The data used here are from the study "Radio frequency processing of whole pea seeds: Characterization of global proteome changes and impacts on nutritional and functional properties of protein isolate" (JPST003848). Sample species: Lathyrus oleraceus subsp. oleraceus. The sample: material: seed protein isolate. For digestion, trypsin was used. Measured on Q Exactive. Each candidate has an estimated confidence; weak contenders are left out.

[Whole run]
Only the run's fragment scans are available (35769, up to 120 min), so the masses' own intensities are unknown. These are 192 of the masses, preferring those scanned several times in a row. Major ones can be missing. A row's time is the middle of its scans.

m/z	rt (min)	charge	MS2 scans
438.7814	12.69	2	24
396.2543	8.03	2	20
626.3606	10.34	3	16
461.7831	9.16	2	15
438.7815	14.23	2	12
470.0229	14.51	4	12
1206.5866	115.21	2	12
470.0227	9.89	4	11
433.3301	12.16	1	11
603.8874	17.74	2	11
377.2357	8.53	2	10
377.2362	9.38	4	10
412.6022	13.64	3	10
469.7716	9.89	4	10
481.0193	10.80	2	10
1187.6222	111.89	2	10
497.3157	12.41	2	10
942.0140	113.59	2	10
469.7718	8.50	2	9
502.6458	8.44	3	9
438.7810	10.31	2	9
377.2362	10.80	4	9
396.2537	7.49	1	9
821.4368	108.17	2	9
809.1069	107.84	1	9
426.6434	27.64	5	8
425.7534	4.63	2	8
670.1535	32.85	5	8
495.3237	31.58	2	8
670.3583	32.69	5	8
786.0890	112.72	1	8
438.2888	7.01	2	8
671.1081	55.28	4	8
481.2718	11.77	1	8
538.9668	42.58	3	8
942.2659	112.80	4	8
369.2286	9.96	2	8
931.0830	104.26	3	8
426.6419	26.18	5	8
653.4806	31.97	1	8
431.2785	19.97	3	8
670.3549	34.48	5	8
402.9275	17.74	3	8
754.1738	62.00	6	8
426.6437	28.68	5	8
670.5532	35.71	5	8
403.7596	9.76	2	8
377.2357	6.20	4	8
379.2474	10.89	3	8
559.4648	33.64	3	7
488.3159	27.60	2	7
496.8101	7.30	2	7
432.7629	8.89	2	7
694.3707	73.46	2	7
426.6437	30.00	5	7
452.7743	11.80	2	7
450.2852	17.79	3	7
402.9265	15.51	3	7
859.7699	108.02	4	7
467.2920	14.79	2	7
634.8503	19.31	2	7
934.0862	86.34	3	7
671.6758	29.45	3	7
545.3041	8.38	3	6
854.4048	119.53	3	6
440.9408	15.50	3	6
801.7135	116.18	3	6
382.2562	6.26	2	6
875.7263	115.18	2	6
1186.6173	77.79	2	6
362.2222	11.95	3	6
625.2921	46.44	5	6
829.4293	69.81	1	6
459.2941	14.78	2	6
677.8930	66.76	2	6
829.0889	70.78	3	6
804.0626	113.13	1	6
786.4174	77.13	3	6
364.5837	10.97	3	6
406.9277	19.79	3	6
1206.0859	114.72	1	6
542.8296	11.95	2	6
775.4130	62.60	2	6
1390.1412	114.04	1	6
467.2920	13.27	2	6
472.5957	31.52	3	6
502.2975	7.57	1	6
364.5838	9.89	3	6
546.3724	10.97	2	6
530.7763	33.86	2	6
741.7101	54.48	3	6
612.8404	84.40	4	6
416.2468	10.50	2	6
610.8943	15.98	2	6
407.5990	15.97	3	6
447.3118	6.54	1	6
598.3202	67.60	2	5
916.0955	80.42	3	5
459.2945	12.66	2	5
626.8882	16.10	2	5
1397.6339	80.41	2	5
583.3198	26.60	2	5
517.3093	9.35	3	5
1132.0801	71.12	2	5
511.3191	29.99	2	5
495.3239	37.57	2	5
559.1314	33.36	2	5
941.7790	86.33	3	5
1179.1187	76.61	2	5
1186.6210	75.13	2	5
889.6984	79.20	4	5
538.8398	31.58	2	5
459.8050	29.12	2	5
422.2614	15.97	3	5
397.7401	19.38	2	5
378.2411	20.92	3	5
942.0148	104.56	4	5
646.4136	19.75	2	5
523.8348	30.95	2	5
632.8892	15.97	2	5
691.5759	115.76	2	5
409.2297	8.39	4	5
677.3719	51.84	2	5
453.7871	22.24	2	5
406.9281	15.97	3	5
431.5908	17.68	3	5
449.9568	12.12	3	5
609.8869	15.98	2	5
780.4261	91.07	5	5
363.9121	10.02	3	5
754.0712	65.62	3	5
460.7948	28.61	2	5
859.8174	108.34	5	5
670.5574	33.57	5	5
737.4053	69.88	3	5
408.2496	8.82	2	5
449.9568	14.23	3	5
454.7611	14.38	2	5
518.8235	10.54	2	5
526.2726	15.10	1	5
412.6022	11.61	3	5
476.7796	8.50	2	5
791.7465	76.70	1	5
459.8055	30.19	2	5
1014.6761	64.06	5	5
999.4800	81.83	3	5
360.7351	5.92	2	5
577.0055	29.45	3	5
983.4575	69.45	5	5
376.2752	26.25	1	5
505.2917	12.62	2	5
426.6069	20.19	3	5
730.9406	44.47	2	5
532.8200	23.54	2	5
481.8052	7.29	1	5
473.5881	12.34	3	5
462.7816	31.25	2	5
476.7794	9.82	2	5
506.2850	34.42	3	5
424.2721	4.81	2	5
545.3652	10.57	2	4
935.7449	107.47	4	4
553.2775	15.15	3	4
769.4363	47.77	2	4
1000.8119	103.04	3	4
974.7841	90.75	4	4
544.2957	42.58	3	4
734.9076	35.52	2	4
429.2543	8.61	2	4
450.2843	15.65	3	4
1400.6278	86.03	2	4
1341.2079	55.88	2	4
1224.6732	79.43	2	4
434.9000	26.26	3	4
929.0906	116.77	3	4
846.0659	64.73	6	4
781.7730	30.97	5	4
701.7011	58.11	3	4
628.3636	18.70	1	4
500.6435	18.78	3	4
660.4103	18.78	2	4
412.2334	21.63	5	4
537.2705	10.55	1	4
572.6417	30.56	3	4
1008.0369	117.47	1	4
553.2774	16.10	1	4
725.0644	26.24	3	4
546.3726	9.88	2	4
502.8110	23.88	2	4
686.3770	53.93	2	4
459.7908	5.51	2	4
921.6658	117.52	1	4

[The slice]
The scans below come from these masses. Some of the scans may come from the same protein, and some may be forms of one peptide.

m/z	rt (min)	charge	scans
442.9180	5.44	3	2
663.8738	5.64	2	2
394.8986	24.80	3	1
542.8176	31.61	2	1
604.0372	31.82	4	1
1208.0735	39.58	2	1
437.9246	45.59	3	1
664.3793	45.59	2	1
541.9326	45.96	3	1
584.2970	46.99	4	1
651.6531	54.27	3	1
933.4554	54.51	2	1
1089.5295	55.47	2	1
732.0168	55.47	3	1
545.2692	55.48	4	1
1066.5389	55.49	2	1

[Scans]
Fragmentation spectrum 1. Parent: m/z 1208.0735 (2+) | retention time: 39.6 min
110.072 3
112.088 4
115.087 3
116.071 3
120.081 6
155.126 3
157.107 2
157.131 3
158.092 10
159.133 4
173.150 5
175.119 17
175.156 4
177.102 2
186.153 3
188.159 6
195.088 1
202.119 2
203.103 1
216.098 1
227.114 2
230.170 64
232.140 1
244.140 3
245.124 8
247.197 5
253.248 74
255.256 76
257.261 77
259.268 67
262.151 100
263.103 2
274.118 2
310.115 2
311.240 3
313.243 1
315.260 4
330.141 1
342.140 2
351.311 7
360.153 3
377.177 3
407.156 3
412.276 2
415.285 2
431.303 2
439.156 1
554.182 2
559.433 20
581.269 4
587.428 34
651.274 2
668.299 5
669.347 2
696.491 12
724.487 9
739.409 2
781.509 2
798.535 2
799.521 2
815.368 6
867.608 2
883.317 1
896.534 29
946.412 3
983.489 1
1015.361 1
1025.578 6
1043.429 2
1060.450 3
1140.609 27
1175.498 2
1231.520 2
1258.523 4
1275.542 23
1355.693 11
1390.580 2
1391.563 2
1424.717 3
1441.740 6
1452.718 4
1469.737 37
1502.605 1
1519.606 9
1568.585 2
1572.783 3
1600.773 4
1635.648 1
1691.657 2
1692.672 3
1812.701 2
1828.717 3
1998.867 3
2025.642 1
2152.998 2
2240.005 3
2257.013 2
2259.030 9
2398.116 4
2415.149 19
ID: [TMT6plex]-K[TMT6plex]HGDEDTNNMFSGFDSR (confident)
Source protein: Cupin type-1 domain-containing protein (KIW84_032049, A0A9D4XTC5)
Interpreted peaks: 110.072 imm. H, 112.088 imm. R-NH3, 120.081 imm. F, 157.107 y(1)-H2O, 158.092 y(1)-NH3, 175.119 y(1), 195.088 internal HG, 216.098 internal TN, 230.170 tag ion, 244.140 y(2)-H2O, 245.124 y(2)-NH3, 262.151 y(2), 263.103 internal FD, 310.115 internal HGD, 330.141 internal TNN, 360.153 y(3)-NH3, 377.177 y(3), 407.156 internal SGFD, 439.156 internal HGDE, 559.433 a(1), 581.269 y(5), 587.428 b(1), 651.274 y(6)-NH3, 668.299 y(6), 669.347 b(8)-H2O^2, 696.491 a(2), 724.487 b(2), 781.509 b(3), 815.368 y(7), 896.534 b(4), 946.412 y(8), 1025.578 b(5), 1043.429 y(9)-NH3, 1060.450 y(9), 1140.609 b(6), 1258.523 y(11)-NH3, 1275.542 y(11), 1355.693 b(8), 1390.580 y(12), 1441.740 a(9), 1452.718 b(9)-NH3, 1469.737 b(9), 1519.606 y(13), 1572.783 a(10), 1600.773 b(10), 1691.657 y(15), 1692.672 y(15) M+1, 1828.717 y(16), 2415.149 precursor

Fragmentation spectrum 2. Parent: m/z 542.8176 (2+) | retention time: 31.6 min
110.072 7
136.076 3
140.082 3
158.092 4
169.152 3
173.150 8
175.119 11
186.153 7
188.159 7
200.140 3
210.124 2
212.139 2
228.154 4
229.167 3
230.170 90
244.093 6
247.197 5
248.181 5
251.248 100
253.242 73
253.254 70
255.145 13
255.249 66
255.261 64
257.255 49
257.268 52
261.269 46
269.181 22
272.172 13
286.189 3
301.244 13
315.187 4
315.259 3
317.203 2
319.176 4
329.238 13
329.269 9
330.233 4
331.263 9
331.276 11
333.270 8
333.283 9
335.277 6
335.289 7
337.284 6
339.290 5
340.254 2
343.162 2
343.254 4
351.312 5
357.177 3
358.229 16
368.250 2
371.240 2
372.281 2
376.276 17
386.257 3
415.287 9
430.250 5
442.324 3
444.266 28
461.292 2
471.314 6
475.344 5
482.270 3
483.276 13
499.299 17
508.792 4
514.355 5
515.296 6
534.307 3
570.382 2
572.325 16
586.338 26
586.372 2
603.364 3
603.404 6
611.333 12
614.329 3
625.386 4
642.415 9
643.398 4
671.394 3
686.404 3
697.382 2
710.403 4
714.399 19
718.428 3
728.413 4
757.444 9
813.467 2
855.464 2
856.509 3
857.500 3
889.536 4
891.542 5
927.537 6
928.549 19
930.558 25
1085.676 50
ID: [TMT6plex]-QLDQVPR (fairly confident)
Source protein: Cupin type-1 domain-containing protein (KIW84_032049, A0A9D4XTC5)
Interpreted peaks: 158.092 y(1)-NH3, 175.119 y(1), 230.170 tag ion, 255.145 y(2)-NH3, 272.172 y(2), 330.233 a(1), 358.229 b(1), 371.240 y(3), 471.314 b(2), 482.270 y(4)-NH3, 499.299 y(4), 534.307 precursor-NH3^2, 586.338 b(3), 614.329 y(5), 686.404 a(4), 714.399 b(4), 813.467 b(5)

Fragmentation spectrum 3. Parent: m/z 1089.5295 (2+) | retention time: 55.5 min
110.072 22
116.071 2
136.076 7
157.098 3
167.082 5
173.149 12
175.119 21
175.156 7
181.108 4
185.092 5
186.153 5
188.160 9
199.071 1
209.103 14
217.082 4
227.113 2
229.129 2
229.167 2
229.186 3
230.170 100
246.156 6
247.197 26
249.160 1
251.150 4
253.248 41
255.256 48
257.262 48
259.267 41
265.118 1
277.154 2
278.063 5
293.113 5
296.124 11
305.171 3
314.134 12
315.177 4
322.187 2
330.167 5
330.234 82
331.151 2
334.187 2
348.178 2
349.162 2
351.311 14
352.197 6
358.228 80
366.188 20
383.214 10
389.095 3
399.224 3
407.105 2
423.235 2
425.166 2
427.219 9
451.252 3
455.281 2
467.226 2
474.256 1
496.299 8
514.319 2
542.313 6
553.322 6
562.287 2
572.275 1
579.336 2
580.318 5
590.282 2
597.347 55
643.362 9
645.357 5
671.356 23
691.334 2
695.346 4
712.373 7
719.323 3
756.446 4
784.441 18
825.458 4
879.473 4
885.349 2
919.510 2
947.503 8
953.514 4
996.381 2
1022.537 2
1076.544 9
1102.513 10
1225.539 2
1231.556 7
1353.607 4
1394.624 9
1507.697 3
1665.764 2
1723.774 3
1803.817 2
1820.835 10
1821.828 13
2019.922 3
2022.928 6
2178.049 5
ID: [+229.1629]-QPSELYEC[+45.9877]QLDTIHAR (fairly confident)
Source protein: Cupin type-1 domain-containing protein (KIW84_032049, A0A9D4XTC5)
Interpreted peaks: 110.072 imm. H, 136.076 imm. Y, 157.098 internal PS-CO, 167.082 internal PS-H2O, 175.119 y(1), 181.108 internal HA-CO, 185.092 internal PS, 199.071 internal SE-H2O, 209.103 internal HA, 217.082 internal SE, 229.129 y(2)-NH3, 230.170 tag ion, 246.156 y(2), 249.160 internal LY-CO, 251.150 internal IH, 265.118 internal YE-CO, 277.154 internal LY, 278.063 internal C[+45.9877]Q, 293.113 internal YE, 296.124 internal PSE-H2O, 314.134 internal PSE, 322.187 internal IHA, 330.167 internal SEL, 330.234 a(1), 334.187 internal TIH-H2O, 352.197 internal TIH, 358.228 b(1), 366.188 y(3)-NH3, 383.214 y(3), 389.095 internal EC[+45.9877]Q-H2O, 407.105 internal EC[+45.9877]Q, 423.235 internal TIHA, 427.219 internal PSEL, 455.281 b(2), 467.226 internal DTIH, 496.299 y(4), 514.319 a(3), 542.313 b(3), 579.336 y(5)-H2O, 580.318 y(5)-NH3, 590.282 internal PSELY, 597.347 y(5), 643.362 a(4), 671.356 b(4), 695.346 y(6)-NH3, 712.373 y(6), 719.323 internal PSELYE, 756.446 a(5), 784.441 b(5), 825.458 y(7), 919.510 a(6), 947.503 b(6), 953.514 y(8), 1076.544 b(7), 1102.513 y(9), 1225.539 b(8), 1231.556 y(10), 1353.607 b(9), 1394.624 y(11), 1507.697 y(12), 1723.774 y(14), 1803.817 y(15)-NH3, 1820.835 y(15), 1821.828 y(15) M+1, 2178.049 precursor

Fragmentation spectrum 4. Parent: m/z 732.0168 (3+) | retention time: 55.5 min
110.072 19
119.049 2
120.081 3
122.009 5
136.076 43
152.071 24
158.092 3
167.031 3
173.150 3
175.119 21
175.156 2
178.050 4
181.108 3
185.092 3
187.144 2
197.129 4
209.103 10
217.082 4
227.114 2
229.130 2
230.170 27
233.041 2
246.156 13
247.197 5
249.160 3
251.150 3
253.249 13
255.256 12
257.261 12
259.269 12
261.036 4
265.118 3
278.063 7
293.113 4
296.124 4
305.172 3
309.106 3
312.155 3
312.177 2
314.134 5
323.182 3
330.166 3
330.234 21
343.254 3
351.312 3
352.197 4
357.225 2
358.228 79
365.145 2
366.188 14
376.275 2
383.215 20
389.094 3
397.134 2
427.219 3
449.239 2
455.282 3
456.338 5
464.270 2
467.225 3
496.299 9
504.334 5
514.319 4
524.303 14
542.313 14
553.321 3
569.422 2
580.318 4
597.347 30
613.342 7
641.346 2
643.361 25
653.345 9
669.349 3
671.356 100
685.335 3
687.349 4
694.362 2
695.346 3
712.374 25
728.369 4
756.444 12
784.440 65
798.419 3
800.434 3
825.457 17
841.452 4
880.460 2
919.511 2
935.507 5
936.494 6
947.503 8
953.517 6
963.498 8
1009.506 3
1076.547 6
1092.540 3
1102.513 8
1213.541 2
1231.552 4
ID: none found

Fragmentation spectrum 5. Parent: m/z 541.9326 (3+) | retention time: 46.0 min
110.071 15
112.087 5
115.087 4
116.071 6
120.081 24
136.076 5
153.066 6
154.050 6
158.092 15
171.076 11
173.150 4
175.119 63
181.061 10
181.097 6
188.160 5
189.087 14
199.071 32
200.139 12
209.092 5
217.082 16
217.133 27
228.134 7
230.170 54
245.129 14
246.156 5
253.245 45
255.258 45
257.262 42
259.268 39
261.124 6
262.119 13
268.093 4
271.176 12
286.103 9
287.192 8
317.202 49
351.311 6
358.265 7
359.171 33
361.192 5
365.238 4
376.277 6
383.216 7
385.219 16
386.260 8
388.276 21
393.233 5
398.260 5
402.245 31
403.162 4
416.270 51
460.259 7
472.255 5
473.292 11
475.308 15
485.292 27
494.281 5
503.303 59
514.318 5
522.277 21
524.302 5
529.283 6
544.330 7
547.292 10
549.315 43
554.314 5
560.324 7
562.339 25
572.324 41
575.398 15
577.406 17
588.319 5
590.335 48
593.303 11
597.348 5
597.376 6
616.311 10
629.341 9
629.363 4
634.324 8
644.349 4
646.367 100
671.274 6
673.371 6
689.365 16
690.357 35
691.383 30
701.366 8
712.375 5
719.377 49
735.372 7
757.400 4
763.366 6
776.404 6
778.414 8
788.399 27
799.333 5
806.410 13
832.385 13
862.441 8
Relative to scan 3, this peptide measures about 554.27 Da lighter. Recurring here: that scan's y(1), y(2), y(3), y(5) and y(6). Moved by the same mass: that scan's b(6) to 393.233 (b(1) here), b(7) to 522.277 (b(2) here), b(8) to 671.274 (b(3) here), b(9) to 799.333 (b(4) here).
ID: [+229.1629]-YEC[+45.9877]QLDTIHAR (fairly confident)
Source protein: Cupin type-1 domain-containing protein (KIW84_032049, A0A9D4XTC5)
Interpreted peaks: 110.071 imm. H, 112.087 imm. R-NH3, 136.076 imm. Y, 158.092 y(1)-NH3, 175.119 y(1), 230.170 tag ion, 246.156 y(2), 365.238 a(1), 383.216 y(3), 393.233 b(1), 494.281 a(2), 522.277 b(2), 597.348 y(5), 671.274 b(3), 712.375 y(6), 799.333 b(4)

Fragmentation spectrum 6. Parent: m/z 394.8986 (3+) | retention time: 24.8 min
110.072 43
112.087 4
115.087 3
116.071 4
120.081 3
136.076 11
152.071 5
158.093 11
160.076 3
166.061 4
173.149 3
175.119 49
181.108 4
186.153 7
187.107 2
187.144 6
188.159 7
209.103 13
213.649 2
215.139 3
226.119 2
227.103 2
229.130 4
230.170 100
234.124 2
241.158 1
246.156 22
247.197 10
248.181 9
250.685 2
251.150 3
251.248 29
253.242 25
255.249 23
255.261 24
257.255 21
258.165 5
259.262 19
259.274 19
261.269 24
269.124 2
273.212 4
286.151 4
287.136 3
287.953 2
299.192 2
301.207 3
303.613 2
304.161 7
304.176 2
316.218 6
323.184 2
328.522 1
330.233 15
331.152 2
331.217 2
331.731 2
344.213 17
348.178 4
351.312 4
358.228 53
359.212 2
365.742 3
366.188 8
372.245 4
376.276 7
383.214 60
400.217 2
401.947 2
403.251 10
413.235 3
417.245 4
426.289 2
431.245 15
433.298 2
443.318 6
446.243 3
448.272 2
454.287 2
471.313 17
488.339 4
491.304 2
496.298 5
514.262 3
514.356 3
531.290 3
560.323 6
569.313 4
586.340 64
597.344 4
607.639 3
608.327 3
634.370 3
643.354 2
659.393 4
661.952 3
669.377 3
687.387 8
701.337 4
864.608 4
Compared with scan 5, this peptide measures about 441.10 Da lighter. Recurring here: scan 5's y(1), y(2), y(3) and y(5). Moved by the same mass: scan 5's b(4) to 358.228 (b(1) here).
ID: [TMT6plex]-QLDTIHAR (confident)
Source protein: Cupin type-1 domain-containing protein (KIW84_032049, A0A9D4XTC5)
Interpreted peaks: 110.072 imm. H, 112.087 imm. R-NH3, 158.093 y(1)-NH3, 175.119 y(1), 181.108 internal HA-CO, 187.144 internal TI-CO, 209.103 internal HA, 215.139 internal TI, 229.130 y(2)-NH3, 230.170 tag ion, 246.156 y(2), 251.150 internal IH, 330.233 a(1), 348.178 y(6)-NH3^2, 358.228 b(1), 366.188 y(3)-NH3, 383.214 y(3), 413.235 y(7)^2, 443.318 a(2), 454.287 b(2)-NH3, 471.313 b(2), 496.298 y(4), 569.313 b(3)-NH3, 586.340 b(3), 597.344 y(5), 659.393 a(4), 669.377 b(4)-H2O, 687.387 b(4)

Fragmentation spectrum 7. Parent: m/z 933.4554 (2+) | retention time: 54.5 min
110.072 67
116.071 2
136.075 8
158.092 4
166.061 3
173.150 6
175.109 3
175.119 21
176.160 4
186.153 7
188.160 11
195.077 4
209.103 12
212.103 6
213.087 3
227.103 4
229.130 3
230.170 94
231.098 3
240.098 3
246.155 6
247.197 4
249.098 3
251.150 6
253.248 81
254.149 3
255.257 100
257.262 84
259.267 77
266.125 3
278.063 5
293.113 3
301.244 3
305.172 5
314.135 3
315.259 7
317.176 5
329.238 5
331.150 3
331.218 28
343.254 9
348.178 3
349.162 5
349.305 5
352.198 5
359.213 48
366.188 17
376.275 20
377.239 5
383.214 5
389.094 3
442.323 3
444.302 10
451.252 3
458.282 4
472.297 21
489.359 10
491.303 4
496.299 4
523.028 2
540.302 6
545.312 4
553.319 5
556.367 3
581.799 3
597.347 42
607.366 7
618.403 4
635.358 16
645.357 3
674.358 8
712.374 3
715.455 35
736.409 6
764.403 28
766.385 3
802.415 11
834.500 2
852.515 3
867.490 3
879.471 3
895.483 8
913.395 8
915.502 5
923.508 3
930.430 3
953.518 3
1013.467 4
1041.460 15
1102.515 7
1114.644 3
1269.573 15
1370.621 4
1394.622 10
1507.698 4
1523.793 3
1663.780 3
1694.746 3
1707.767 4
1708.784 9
Relative to scan 5, this peptide measures about 242.12 Da heavier. Recurring here: scan 5's y(1), y(2), y(3), y(5) and y(6). Moved by the same mass: that scan's b(1) to 635.358 (b(3) here), b(2) to 764.403 (b(4) here), b(3) to 913.395 (b(5) here), b(4) to 1041.460 (b(6) here).
ID: [+229.1629]-ELYEC[+45.9877]QLDTIHAR (fairly confident)
Source protein: Cupin type-1 domain-containing protein (KIW84_032049, A0A9D4XTC5)
Interpreted peaks: 110.072 imm. H, 136.075 imm. Y, 158.092 y(1)-NH3, 175.119 y(1), 229.130 y(2)-NH3, 230.170 tag ion, 246.155 y(2), 331.218 a(1), 348.178 y(6)-NH3^2, 352.198 internal TIH, 359.213 b(1), 366.188 y(3)-NH3, 383.214 y(3), 444.302 a(2), 472.297 b(2), 496.299 y(4), 597.347 y(5), 607.366 a(3), 635.358 b(3), 712.374 y(6), 736.409 a(4), 764.403 b(4), 913.395 b(5), 953.518 y(8), 1013.467 a(6), 1041.460 b(6), 1102.515 y(9), 1269.573 b(8), 1370.621 b(9), 1394.622 y(11), 1507.698 y(12)

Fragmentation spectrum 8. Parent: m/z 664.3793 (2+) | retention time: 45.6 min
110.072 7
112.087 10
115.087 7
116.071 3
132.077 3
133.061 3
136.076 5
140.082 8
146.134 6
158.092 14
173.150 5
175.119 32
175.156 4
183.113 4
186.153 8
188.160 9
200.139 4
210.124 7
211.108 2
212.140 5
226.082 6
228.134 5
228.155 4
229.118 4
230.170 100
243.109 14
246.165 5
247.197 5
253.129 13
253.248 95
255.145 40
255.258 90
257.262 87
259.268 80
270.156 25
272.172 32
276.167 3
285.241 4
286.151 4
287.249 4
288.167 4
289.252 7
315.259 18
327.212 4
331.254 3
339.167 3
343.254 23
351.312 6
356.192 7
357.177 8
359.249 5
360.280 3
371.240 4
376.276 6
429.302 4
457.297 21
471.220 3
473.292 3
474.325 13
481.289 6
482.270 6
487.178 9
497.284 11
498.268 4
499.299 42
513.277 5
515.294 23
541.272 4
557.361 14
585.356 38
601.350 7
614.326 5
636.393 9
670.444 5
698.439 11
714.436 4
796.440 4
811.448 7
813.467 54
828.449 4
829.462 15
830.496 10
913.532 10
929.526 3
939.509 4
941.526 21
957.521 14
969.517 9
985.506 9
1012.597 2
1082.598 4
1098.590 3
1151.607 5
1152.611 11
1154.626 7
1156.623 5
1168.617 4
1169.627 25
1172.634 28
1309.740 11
ID: none found

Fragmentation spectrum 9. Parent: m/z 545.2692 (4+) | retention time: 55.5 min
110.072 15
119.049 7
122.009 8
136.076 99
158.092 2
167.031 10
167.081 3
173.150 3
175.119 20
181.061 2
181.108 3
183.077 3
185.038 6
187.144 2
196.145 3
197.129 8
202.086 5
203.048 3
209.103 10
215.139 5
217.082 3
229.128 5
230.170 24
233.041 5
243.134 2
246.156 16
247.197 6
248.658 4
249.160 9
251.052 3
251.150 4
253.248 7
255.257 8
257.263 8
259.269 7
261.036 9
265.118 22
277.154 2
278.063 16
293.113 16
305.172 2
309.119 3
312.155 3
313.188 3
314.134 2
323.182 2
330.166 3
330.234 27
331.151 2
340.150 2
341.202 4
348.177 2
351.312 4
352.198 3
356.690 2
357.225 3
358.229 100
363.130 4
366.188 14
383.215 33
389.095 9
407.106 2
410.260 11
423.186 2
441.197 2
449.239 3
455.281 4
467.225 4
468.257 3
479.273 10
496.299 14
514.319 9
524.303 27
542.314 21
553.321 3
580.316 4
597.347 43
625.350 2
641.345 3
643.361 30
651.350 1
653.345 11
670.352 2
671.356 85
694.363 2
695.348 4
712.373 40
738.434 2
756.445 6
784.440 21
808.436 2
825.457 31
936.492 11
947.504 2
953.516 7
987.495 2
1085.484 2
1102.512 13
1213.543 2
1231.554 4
Same neutral mass as scan 3, at another charge and at about the same time. Recurring here: scan 3's y(3), y(4), y(5), y(6), y(7), y(8), y(9) and y(10).
ID: [+229.1629]-QPSELYEC[+45.9877]QLDTIHAR (fairly confident)
Source protein: Cupin type-1 domain-containing protein (KIW84_032049, A0A9D4XTC5)
Interpreted peaks: 110.072 imm. H, 136.076 imm. Y, 158.092 y(1)-NH3, 175.119 y(1), 181.108 internal HA-CO, 187.144 internal TI-CO, 197.129 internal TI-H2O, 209.103 internal HA, 215.139 internal TI, 217.082 internal SE, 229.128 y(2)-NH3, 230.170 tag ion, 243.134 internal EL, 246.156 y(2), 249.160 internal LY-CO, 251.150 internal IH, 265.118 internal YE-CO, 277.154 internal LY, 278.063 internal C[+45.9877]Q, 293.113 internal YE, 312.155 internal SEL-H2O, 314.134 internal PSE, 330.166 internal SEL, 330.234 a(1), 348.177 y(6)-NH3^2, 352.198 internal TIH, 356.690 y(6)^2, 358.229 b(1), 366.188 y(3)-NH3, 383.215 y(3), 389.095 internal EC[+45.9877]Q-H2O, 407.106 internal EC[+45.9877]Q, 455.281 b(2), 467.225 internal DTIH, 468.257 y(8)-H2O^2, 479.273 y(4)-NH3, 496.299 y(4), 514.319 a(3), 524.303 b(3)-H2O, 542.314 b(3), 580.316 y(5)-NH3, 597.347 y(5), 643.361 a(4), 653.345 b(4)-H2O, 671.356 b(4), 694.363 y(6)-H2O, 695.348 y(6)-NH3, 712.373 y(6), 756.445 a(5), 784.440 b(5), 808.436 y(7)-NH3, 825.457 y(7), 936.492 y(8)-NH3, 947.504 b(6), 953.516 y(8), 1085.484 y(9)-NH3, 1102.512 y(9), 1213.543 y(10)-H2O, 1231.554 y(10)

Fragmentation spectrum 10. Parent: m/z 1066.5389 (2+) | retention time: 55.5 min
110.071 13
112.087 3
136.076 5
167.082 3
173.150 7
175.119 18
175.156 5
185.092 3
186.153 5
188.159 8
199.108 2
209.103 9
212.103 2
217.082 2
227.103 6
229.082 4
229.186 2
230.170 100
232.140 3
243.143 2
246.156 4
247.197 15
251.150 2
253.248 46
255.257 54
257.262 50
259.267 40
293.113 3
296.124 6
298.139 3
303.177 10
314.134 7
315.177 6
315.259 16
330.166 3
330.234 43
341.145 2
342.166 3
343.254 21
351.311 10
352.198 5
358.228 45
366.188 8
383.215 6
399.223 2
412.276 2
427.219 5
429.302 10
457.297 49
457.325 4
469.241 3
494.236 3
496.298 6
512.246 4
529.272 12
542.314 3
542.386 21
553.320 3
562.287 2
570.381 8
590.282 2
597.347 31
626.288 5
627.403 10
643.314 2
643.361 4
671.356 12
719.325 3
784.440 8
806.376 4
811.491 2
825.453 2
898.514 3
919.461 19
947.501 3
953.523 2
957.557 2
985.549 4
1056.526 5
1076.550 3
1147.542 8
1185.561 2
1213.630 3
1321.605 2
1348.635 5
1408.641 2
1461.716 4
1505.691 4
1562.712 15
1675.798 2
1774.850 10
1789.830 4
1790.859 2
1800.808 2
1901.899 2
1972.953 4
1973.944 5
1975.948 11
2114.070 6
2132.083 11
Against scan 3, this peptide measures about 45.98 Da lighter. Recurring here: that scan's b(7), y(1), y(2), y(3), y(4), y(5), y(7) and y(8). Shifted by that mass: that scan's y(9) to 1056.526, y(10) to 1185.561, y(11) to 1348.635, y(12) to 1461.716, y(15) to 1774.850.
ID: [+229.1629]-QPSELYECQLDTIHAR (fairly confident)
Source protein: Cupin type-1 domain-containing protein (KIW84_032049, A0A9D4XTC5)
Interpreted peaks: 110.071 imm. H, 112.087 imm. R-NH3, 136.076 imm. Y, 175.119 y(1), 230.170 tag ion, 246.156 y(2), 296.124 internal PSE-H2O, 314.134 internal PSE, 330.166 internal SEL, 330.234 a(1), 352.198 internal TIH, 358.228 b(1), 366.188 y(3)-NH3, 383.215 y(3), 427.219 internal PSEL, 496.298 y(4), 542.314 b(3), 590.282 internal PSELY, 597.347 y(5), 643.361 a(4), 671.356 b(4), 719.325 internal PSELYE, 784.440 b(5), 825.453 y(7), 947.501 b(6), 953.523 y(8), 1056.526 y(9), 1076.550 b(7), 1185.561 y(10), 1348.635 y(11), 1461.716 y(12), 1774.850 y(15)

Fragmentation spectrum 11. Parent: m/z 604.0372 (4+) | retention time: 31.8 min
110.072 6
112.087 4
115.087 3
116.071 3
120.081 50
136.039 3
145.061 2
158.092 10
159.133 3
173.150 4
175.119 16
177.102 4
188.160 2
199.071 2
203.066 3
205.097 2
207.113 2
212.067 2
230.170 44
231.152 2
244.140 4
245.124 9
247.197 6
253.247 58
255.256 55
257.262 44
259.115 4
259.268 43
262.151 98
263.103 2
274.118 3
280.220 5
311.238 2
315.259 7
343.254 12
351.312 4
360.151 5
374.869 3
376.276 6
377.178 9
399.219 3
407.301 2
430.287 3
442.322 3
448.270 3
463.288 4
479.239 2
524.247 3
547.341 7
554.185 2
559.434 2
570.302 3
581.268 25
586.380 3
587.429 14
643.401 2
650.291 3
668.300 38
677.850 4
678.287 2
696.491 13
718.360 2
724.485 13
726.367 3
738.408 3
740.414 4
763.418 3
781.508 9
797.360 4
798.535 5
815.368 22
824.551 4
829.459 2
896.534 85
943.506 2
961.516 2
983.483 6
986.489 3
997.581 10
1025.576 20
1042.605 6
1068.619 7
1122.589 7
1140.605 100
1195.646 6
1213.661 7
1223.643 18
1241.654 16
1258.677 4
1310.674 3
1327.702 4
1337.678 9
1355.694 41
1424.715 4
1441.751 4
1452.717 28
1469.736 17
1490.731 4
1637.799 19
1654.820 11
ID: no peptide assigned

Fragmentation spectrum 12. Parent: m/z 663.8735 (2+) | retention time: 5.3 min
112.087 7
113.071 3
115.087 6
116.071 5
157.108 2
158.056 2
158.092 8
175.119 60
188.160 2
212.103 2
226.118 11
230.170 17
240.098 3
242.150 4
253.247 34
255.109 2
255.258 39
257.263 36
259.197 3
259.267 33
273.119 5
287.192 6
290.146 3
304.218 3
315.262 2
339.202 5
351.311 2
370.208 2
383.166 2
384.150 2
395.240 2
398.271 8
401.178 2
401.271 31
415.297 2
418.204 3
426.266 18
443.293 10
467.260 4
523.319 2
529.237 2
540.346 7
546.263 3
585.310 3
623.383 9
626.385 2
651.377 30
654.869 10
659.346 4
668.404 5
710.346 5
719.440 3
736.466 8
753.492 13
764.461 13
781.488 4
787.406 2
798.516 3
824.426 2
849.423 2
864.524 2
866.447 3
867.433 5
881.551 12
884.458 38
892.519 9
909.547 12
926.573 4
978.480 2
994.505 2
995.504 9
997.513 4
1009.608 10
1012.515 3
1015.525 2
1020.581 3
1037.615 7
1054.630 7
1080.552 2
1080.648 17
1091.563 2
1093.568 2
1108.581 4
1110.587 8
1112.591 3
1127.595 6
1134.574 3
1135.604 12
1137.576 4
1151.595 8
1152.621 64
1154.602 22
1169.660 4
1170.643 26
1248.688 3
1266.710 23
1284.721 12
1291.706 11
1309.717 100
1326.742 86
ID: [TMT6plex]-GRPQLQQDR (confident)
Source protein: Cupin type-1 domain-containing protein (KIW84_032049, A0A9D4XTC5)
Interpreted peaks: 112.087 imm. R-NH3, 157.108 y(1)-H2O, 158.092 y(1)-NH3, 175.119 y(1), 230.170 tag ion, 259.197 a(1), 273.119 y(2)-NH3, 287.192 b(1), 290.146 y(2), 339.202 internal PQL, 370.208 internal QLQ, 401.178 y(3)-NH3, 415.297 a(2), 418.204 y(3), 426.266 b(2)-NH3, 443.293 b(2), 467.260 internal PQLQ, 523.319 b(3)-NH3, 529.237 y(4)-NH3, 540.346 b(3), 546.263 y(4), 651.377 b(4)-NH3, 654.869 precursor-H2O^2, 659.346 y(5), 668.404 b(4), 710.346 internal PQLQQD, 753.492 a(5), 764.461 b(5)-NH3, 781.488 b(5), 787.406 y(6), 866.447 y(7)-H2O, 867.433 y(7)-NH3, 881.551 a(6), 884.458 y(7), 892.519 b(6)-NH3, 909.547 b(6), 1020.581 b(7)-NH3, 1135.604 b(8)-NH3, 1326.742 precursor

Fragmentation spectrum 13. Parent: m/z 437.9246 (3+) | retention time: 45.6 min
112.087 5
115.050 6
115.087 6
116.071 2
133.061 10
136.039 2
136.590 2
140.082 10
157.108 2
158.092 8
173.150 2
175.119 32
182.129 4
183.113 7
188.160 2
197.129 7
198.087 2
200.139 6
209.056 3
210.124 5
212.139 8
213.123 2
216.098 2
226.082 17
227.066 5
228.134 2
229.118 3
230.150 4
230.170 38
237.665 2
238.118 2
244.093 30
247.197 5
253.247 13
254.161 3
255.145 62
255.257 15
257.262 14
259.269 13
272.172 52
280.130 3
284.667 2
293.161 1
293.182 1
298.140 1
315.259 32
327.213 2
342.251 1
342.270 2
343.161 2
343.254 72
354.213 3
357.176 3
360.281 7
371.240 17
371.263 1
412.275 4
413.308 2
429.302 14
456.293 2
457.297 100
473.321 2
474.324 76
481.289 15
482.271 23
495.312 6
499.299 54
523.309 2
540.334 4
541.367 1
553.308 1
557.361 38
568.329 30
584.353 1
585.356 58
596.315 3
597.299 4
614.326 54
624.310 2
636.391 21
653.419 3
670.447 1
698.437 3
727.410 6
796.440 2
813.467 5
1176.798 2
Relative to scan 2, this peptide measures about 227.13 Da heavier. Recurring here: scan 2's y(1), y(2), y(3), y(4) and y(5). Shifted by that mass: scan 2's b(1) to 585.356 (b(3) here), b(2) to 698.437 (b(4) here), b(3) to 813.467 (b(5) here).
ID: [TMT6plex]-LNQLDQVPR (confident)
Source protein: Cupin type-1 domain-containing protein (KIW84_032049, A0A9D4XTC5)
Interpreted peaks: 112.087 imm. R-NH3, 136.590 y(2)^2, 157.108 y(1)-H2O, 158.092 y(1)-NH3, 175.119 y(1), 197.129 internal VP, 200.139 internal QV-CO, 216.098 internal DQ-CO, 228.134 internal QV, 229.118 internal LD, 230.170 tag ion, 244.093 internal DQ, 254.161 y(2)-H2O, 255.145 y(2)-NH3, 272.172 y(2), 315.259 a(1), 343.161 internal DQV, 343.254 b(1), 354.213 y(3)-NH3, 357.176 internal QLD, 371.240 y(3), 429.302 a(2), 457.297 b(2), 481.289 y(4)-H2O, 482.271 y(4)-NH3, 499.299 y(4), 557.361 a(3), 568.329 b(3)-NH3, 585.356 b(3), 596.315 y(5)-H2O, 597.299 y(5)-NH3, 614.326 y(5), 670.447 a(4), 698.437 b(4), 727.410 y(6), 796.440 b(5)-NH3, 813.467 b(5)

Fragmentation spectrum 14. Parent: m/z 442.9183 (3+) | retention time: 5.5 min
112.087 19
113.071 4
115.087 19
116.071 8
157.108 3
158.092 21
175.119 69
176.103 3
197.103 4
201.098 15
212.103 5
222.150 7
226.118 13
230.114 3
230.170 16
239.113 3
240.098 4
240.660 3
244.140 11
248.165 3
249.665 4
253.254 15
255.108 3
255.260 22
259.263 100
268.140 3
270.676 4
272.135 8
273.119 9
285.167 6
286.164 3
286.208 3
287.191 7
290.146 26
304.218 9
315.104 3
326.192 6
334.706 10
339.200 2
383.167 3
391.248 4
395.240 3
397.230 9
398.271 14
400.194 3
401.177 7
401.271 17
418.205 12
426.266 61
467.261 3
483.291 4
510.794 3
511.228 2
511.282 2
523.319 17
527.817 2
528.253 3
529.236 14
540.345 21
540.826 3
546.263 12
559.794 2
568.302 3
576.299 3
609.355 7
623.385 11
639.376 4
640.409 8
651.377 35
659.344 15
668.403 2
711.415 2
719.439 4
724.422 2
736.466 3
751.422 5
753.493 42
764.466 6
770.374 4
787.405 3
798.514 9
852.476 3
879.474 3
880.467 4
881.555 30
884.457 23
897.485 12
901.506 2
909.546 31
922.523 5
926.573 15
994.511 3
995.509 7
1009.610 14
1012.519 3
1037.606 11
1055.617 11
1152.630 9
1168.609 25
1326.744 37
Same neutral mass as scan 12, in a different charge state and at about the same time. Shared peaks include scan 12's b(6), y(1), y(2), y(3), y(4), y(5), y(6) and y(7).
ID: [TMT6plex]-GRPQLQQDR (confident)
Source protein: Cupin type-1 domain-containing protein (KIW84_032049, A0A9D4XTC5)
Interpreted peaks: 112.087 imm. R-NH3, 157.108 y(1)-H2O, 158.092 y(1)-NH3, 175.119 y(1), 222.150 b(2)^2, 226.118 internal PQ, 230.170 tag ion, 270.676 b(3)^2, 272.135 y(2)-H2O, 273.119 y(2)-NH3, 287.191 b(1), 290.146 y(2), 326.192 b(4)-NH3^2, 334.706 b(4)^2, 339.200 internal PQL, 391.248 b(5)^2, 400.194 y(3)-H2O, 401.177 y(3)-NH3, 418.205 y(3), 426.266 b(2)-NH3, 467.261 internal PQLQ, 510.794 b(7)-NH3^2, 523.319 b(3)-NH3, 528.253 y(4)-H2O, 529.236 y(4)-NH3, 540.345 b(3), 546.263 y(4), 568.302 b(8)-NH3^2, 640.409 a(4), 651.377 b(4)-NH3, 659.344 y(5), 668.403 b(4), 764.466 b(5)-NH3, 770.374 y(6)-NH3, 787.405 y(6), 881.555 a(6), 884.457 y(7), 909.546 b(6), 1009.610 a(7), 1037.606 b(7), 1152.630 b(8), 1326.744 precursor

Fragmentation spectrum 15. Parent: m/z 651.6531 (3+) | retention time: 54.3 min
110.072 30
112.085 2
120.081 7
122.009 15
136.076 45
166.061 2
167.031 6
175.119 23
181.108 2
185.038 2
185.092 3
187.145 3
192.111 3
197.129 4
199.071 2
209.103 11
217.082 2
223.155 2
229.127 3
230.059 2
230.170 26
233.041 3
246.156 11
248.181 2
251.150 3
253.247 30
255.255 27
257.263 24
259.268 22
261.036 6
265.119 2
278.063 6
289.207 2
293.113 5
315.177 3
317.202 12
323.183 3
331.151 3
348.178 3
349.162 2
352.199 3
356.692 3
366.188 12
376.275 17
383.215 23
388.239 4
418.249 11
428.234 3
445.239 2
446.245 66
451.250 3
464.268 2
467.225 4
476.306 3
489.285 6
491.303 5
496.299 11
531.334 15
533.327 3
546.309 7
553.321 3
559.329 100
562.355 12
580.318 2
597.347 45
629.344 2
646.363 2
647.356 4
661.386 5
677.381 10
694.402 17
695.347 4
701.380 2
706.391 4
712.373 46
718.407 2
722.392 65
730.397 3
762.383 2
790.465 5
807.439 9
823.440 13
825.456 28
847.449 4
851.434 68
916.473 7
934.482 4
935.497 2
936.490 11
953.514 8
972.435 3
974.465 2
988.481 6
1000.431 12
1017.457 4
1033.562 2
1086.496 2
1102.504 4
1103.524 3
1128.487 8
Compared with scan 7, this peptide measures about 87.04 Da heavier. Recurring here: that scan's y(1), y(2), y(3), y(4), y(5), y(6), y(8) and y(9). Moved by the same mass: that scan's b(1) to 446.245 (b(2) here), b(2) to 559.329 (b(3) here), b(3) to 722.392 (b(4) here), b(4) to 851.434 (b(5) here), b(5) to 1000.431 (b(6) here).
ID: [+229.1629]-SELYEC[+45.9877]QLDTIHAR (fairly confident)
Source protein: Cupin type-1 domain-containing protein (KIW84_032049, A0A9D4XTC5)
Interpreted peaks: 110.072 imm. H, 112.085 imm. R-NH3, 136.076 imm. Y, 175.119 y(1), 181.108 internal HA-CO, 192.111 y(3)^2, 199.071 internal DT-H2O, 209.103 internal HA, 217.082 internal DT, 223.155 internal IH-CO, 229.127 y(2)-NH3, 230.170 tag ion, 246.156 y(2), 251.150 internal IH, 265.119 internal YE-CO, 278.063 internal C[+45.9877]Q, 289.207 a(1), 293.113 internal YE, 317.202 b(1), 348.178 y(6)-NH3^2, 352.199 internal TIH, 356.692 y(6)^2, 366.188 y(3)-NH3, 383.215 y(3), 418.249 a(2), 428.234 b(2)-H2O, 446.245 b(2), 467.225 internal DTIH, 496.299 y(4), 531.334 a(3), 559.329 b(3), 580.318 y(5)-NH3, 597.347 y(5), 694.402 a(4), 695.347 y(6)-NH3, 712.373 y(6), 722.392 b(4), 807.439 y(7)-H2O, 823.440 a(5), 825.456 y(7), 851.434 b(5), 935.497 y(8)-H2O, 936.490 y(8)-NH3, 953.514 y(8), 972.435 a(6), 1000.431 b(6), 1102.504 y(9), 1128.487 b(7)

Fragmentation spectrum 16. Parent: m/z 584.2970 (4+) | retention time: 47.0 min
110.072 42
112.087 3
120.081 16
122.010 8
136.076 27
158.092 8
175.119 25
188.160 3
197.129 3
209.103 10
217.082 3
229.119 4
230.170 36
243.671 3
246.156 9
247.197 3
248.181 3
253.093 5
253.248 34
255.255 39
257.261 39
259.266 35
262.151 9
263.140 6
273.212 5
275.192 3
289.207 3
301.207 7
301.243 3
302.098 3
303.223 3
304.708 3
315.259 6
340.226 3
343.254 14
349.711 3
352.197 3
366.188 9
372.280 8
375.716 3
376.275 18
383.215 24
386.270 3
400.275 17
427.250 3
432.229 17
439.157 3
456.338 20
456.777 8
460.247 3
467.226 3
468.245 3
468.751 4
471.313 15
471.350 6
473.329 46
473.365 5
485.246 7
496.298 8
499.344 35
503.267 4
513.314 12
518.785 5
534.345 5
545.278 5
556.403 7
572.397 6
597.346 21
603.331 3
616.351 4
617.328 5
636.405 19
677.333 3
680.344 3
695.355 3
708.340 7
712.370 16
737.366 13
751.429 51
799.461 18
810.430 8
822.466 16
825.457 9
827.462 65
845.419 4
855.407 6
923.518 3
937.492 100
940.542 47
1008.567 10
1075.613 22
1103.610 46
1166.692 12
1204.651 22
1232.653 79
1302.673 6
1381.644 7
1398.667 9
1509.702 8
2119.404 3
Against scan 9, this peptide measures about 156.11 Da heavier. Recurring here: scan 9's y(1), y(2), y(3), y(4), y(5), y(6) and y(7). Shifted by that mass: that scan's b(4) to 827.462 (b(5) here), b(5) to 940.542 (b(6) here), b(6) to 1103.610 (b(7) here).
ID: [+229.1629]-RQPSELYEC[+45.9877]QLDTIHAR (fairly confident)
Source protein: Cupin type-1 domain-containing protein (KIW84_032049, A0A9D4XTC5)
Interpreted peaks: 110.072 imm. H, 112.087 imm. R-NH3, 136.076 imm. Y, 158.092 y(1)-NH3, 175.119 y(1), 230.170 tag ion, 246.156 y(2), 349.711 b(4)^2, 352.197 internal TIH, 366.188 y(3)-NH3, 383.215 y(3), 386.270 b(1), 467.226 internal DTIH, 468.751 y(8)-NH3^2, 496.298 y(4), 597.346 y(5), 712.370 y(6), 799.461 a(5), 810.430 b(5)-NH3, 825.457 y(7), 827.462 b(5), 923.518 b(6)-NH3, 940.542 b(6), 1075.613 a(7), 1103.610 b(7), 1204.651 a(8), 1232.653 b(8), 1381.644 b(9), 1509.702 b(10)

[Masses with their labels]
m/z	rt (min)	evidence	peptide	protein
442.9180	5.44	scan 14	[TMT6plex]-GRPQLQQDR	Cupin type-1 domain-containing protein (A0A9D4XTC5)
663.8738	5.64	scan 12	[TMT6plex]-GRPQLQQDR	Cupin type-1 domain-containing protein (A0A9D4XTC5)
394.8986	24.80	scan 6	[TMT6plex]-QLDTIHAR	Cupin type-1 domain-containing protein (A0A9D4XTC5)
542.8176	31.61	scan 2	[TMT6plex]-QLDQVPR	Cupin type-1 domain-containing protein (A0A9D4XTC5)
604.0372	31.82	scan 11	no label	-
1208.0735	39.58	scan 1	[TMT6plex]-K[TMT6plex]HGDEDTNNMFSGFDSR	Cupin type-1 domain-containing protein (A0A9D4XTC5)
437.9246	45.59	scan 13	[TMT6plex]-LNQLDQVPR	Cupin type-1 domain-containing protein (A0A9D4XTC5)
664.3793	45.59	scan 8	no label	-
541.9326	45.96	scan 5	[+229.1629]-YEC[+45.9877]QLDTIHAR	Cupin type-1 domain-containing protein (A0A9D4XTC5)
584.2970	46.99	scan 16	[+229.1629]-RQPSELYEC[+45.9877]QLDTIHAR	Cupin type-1 domain-containing protein (A0A9D4XTC5)
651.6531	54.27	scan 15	[+229.1629]-SELYEC[+45.9877]QLDTIHAR	Cupin type-1 domain-containing protein (A0A9D4XTC5)
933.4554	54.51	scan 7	[+229.1629]-ELYEC[+45.9877]QLDTIHAR	Cupin type-1 domain-containing protein (A0A9D4XTC5)
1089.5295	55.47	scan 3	[+229.1629]-QPSELYEC[+45.9877]QLDTIHAR	Cupin type-1 domain-containing protein (A0A9D4XTC5)
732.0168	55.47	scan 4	no label	-
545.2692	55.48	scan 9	[+229.1629]-QPSELYEC[+45.9877]QLDTIHAR	Cupin type-1 domain-containing protein (A0A9D4XTC5)
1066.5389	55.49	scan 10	[+229.1629]-QPSELYECQLDTIHAR	Cupin type-1 domain-containing protein (A0A9D4XTC5)

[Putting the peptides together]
- Scans 1, 2, 3, 5, 6, 7, 9, 10, 12, 13, 14, 15 and 16: 10 peptides of Cupin type-1 domain-containing protein (KIW84_032049, A0A9D4XTC5). These scans cover residues 29-45, 126-134, 177-185 and 205-221 of its 566 residues.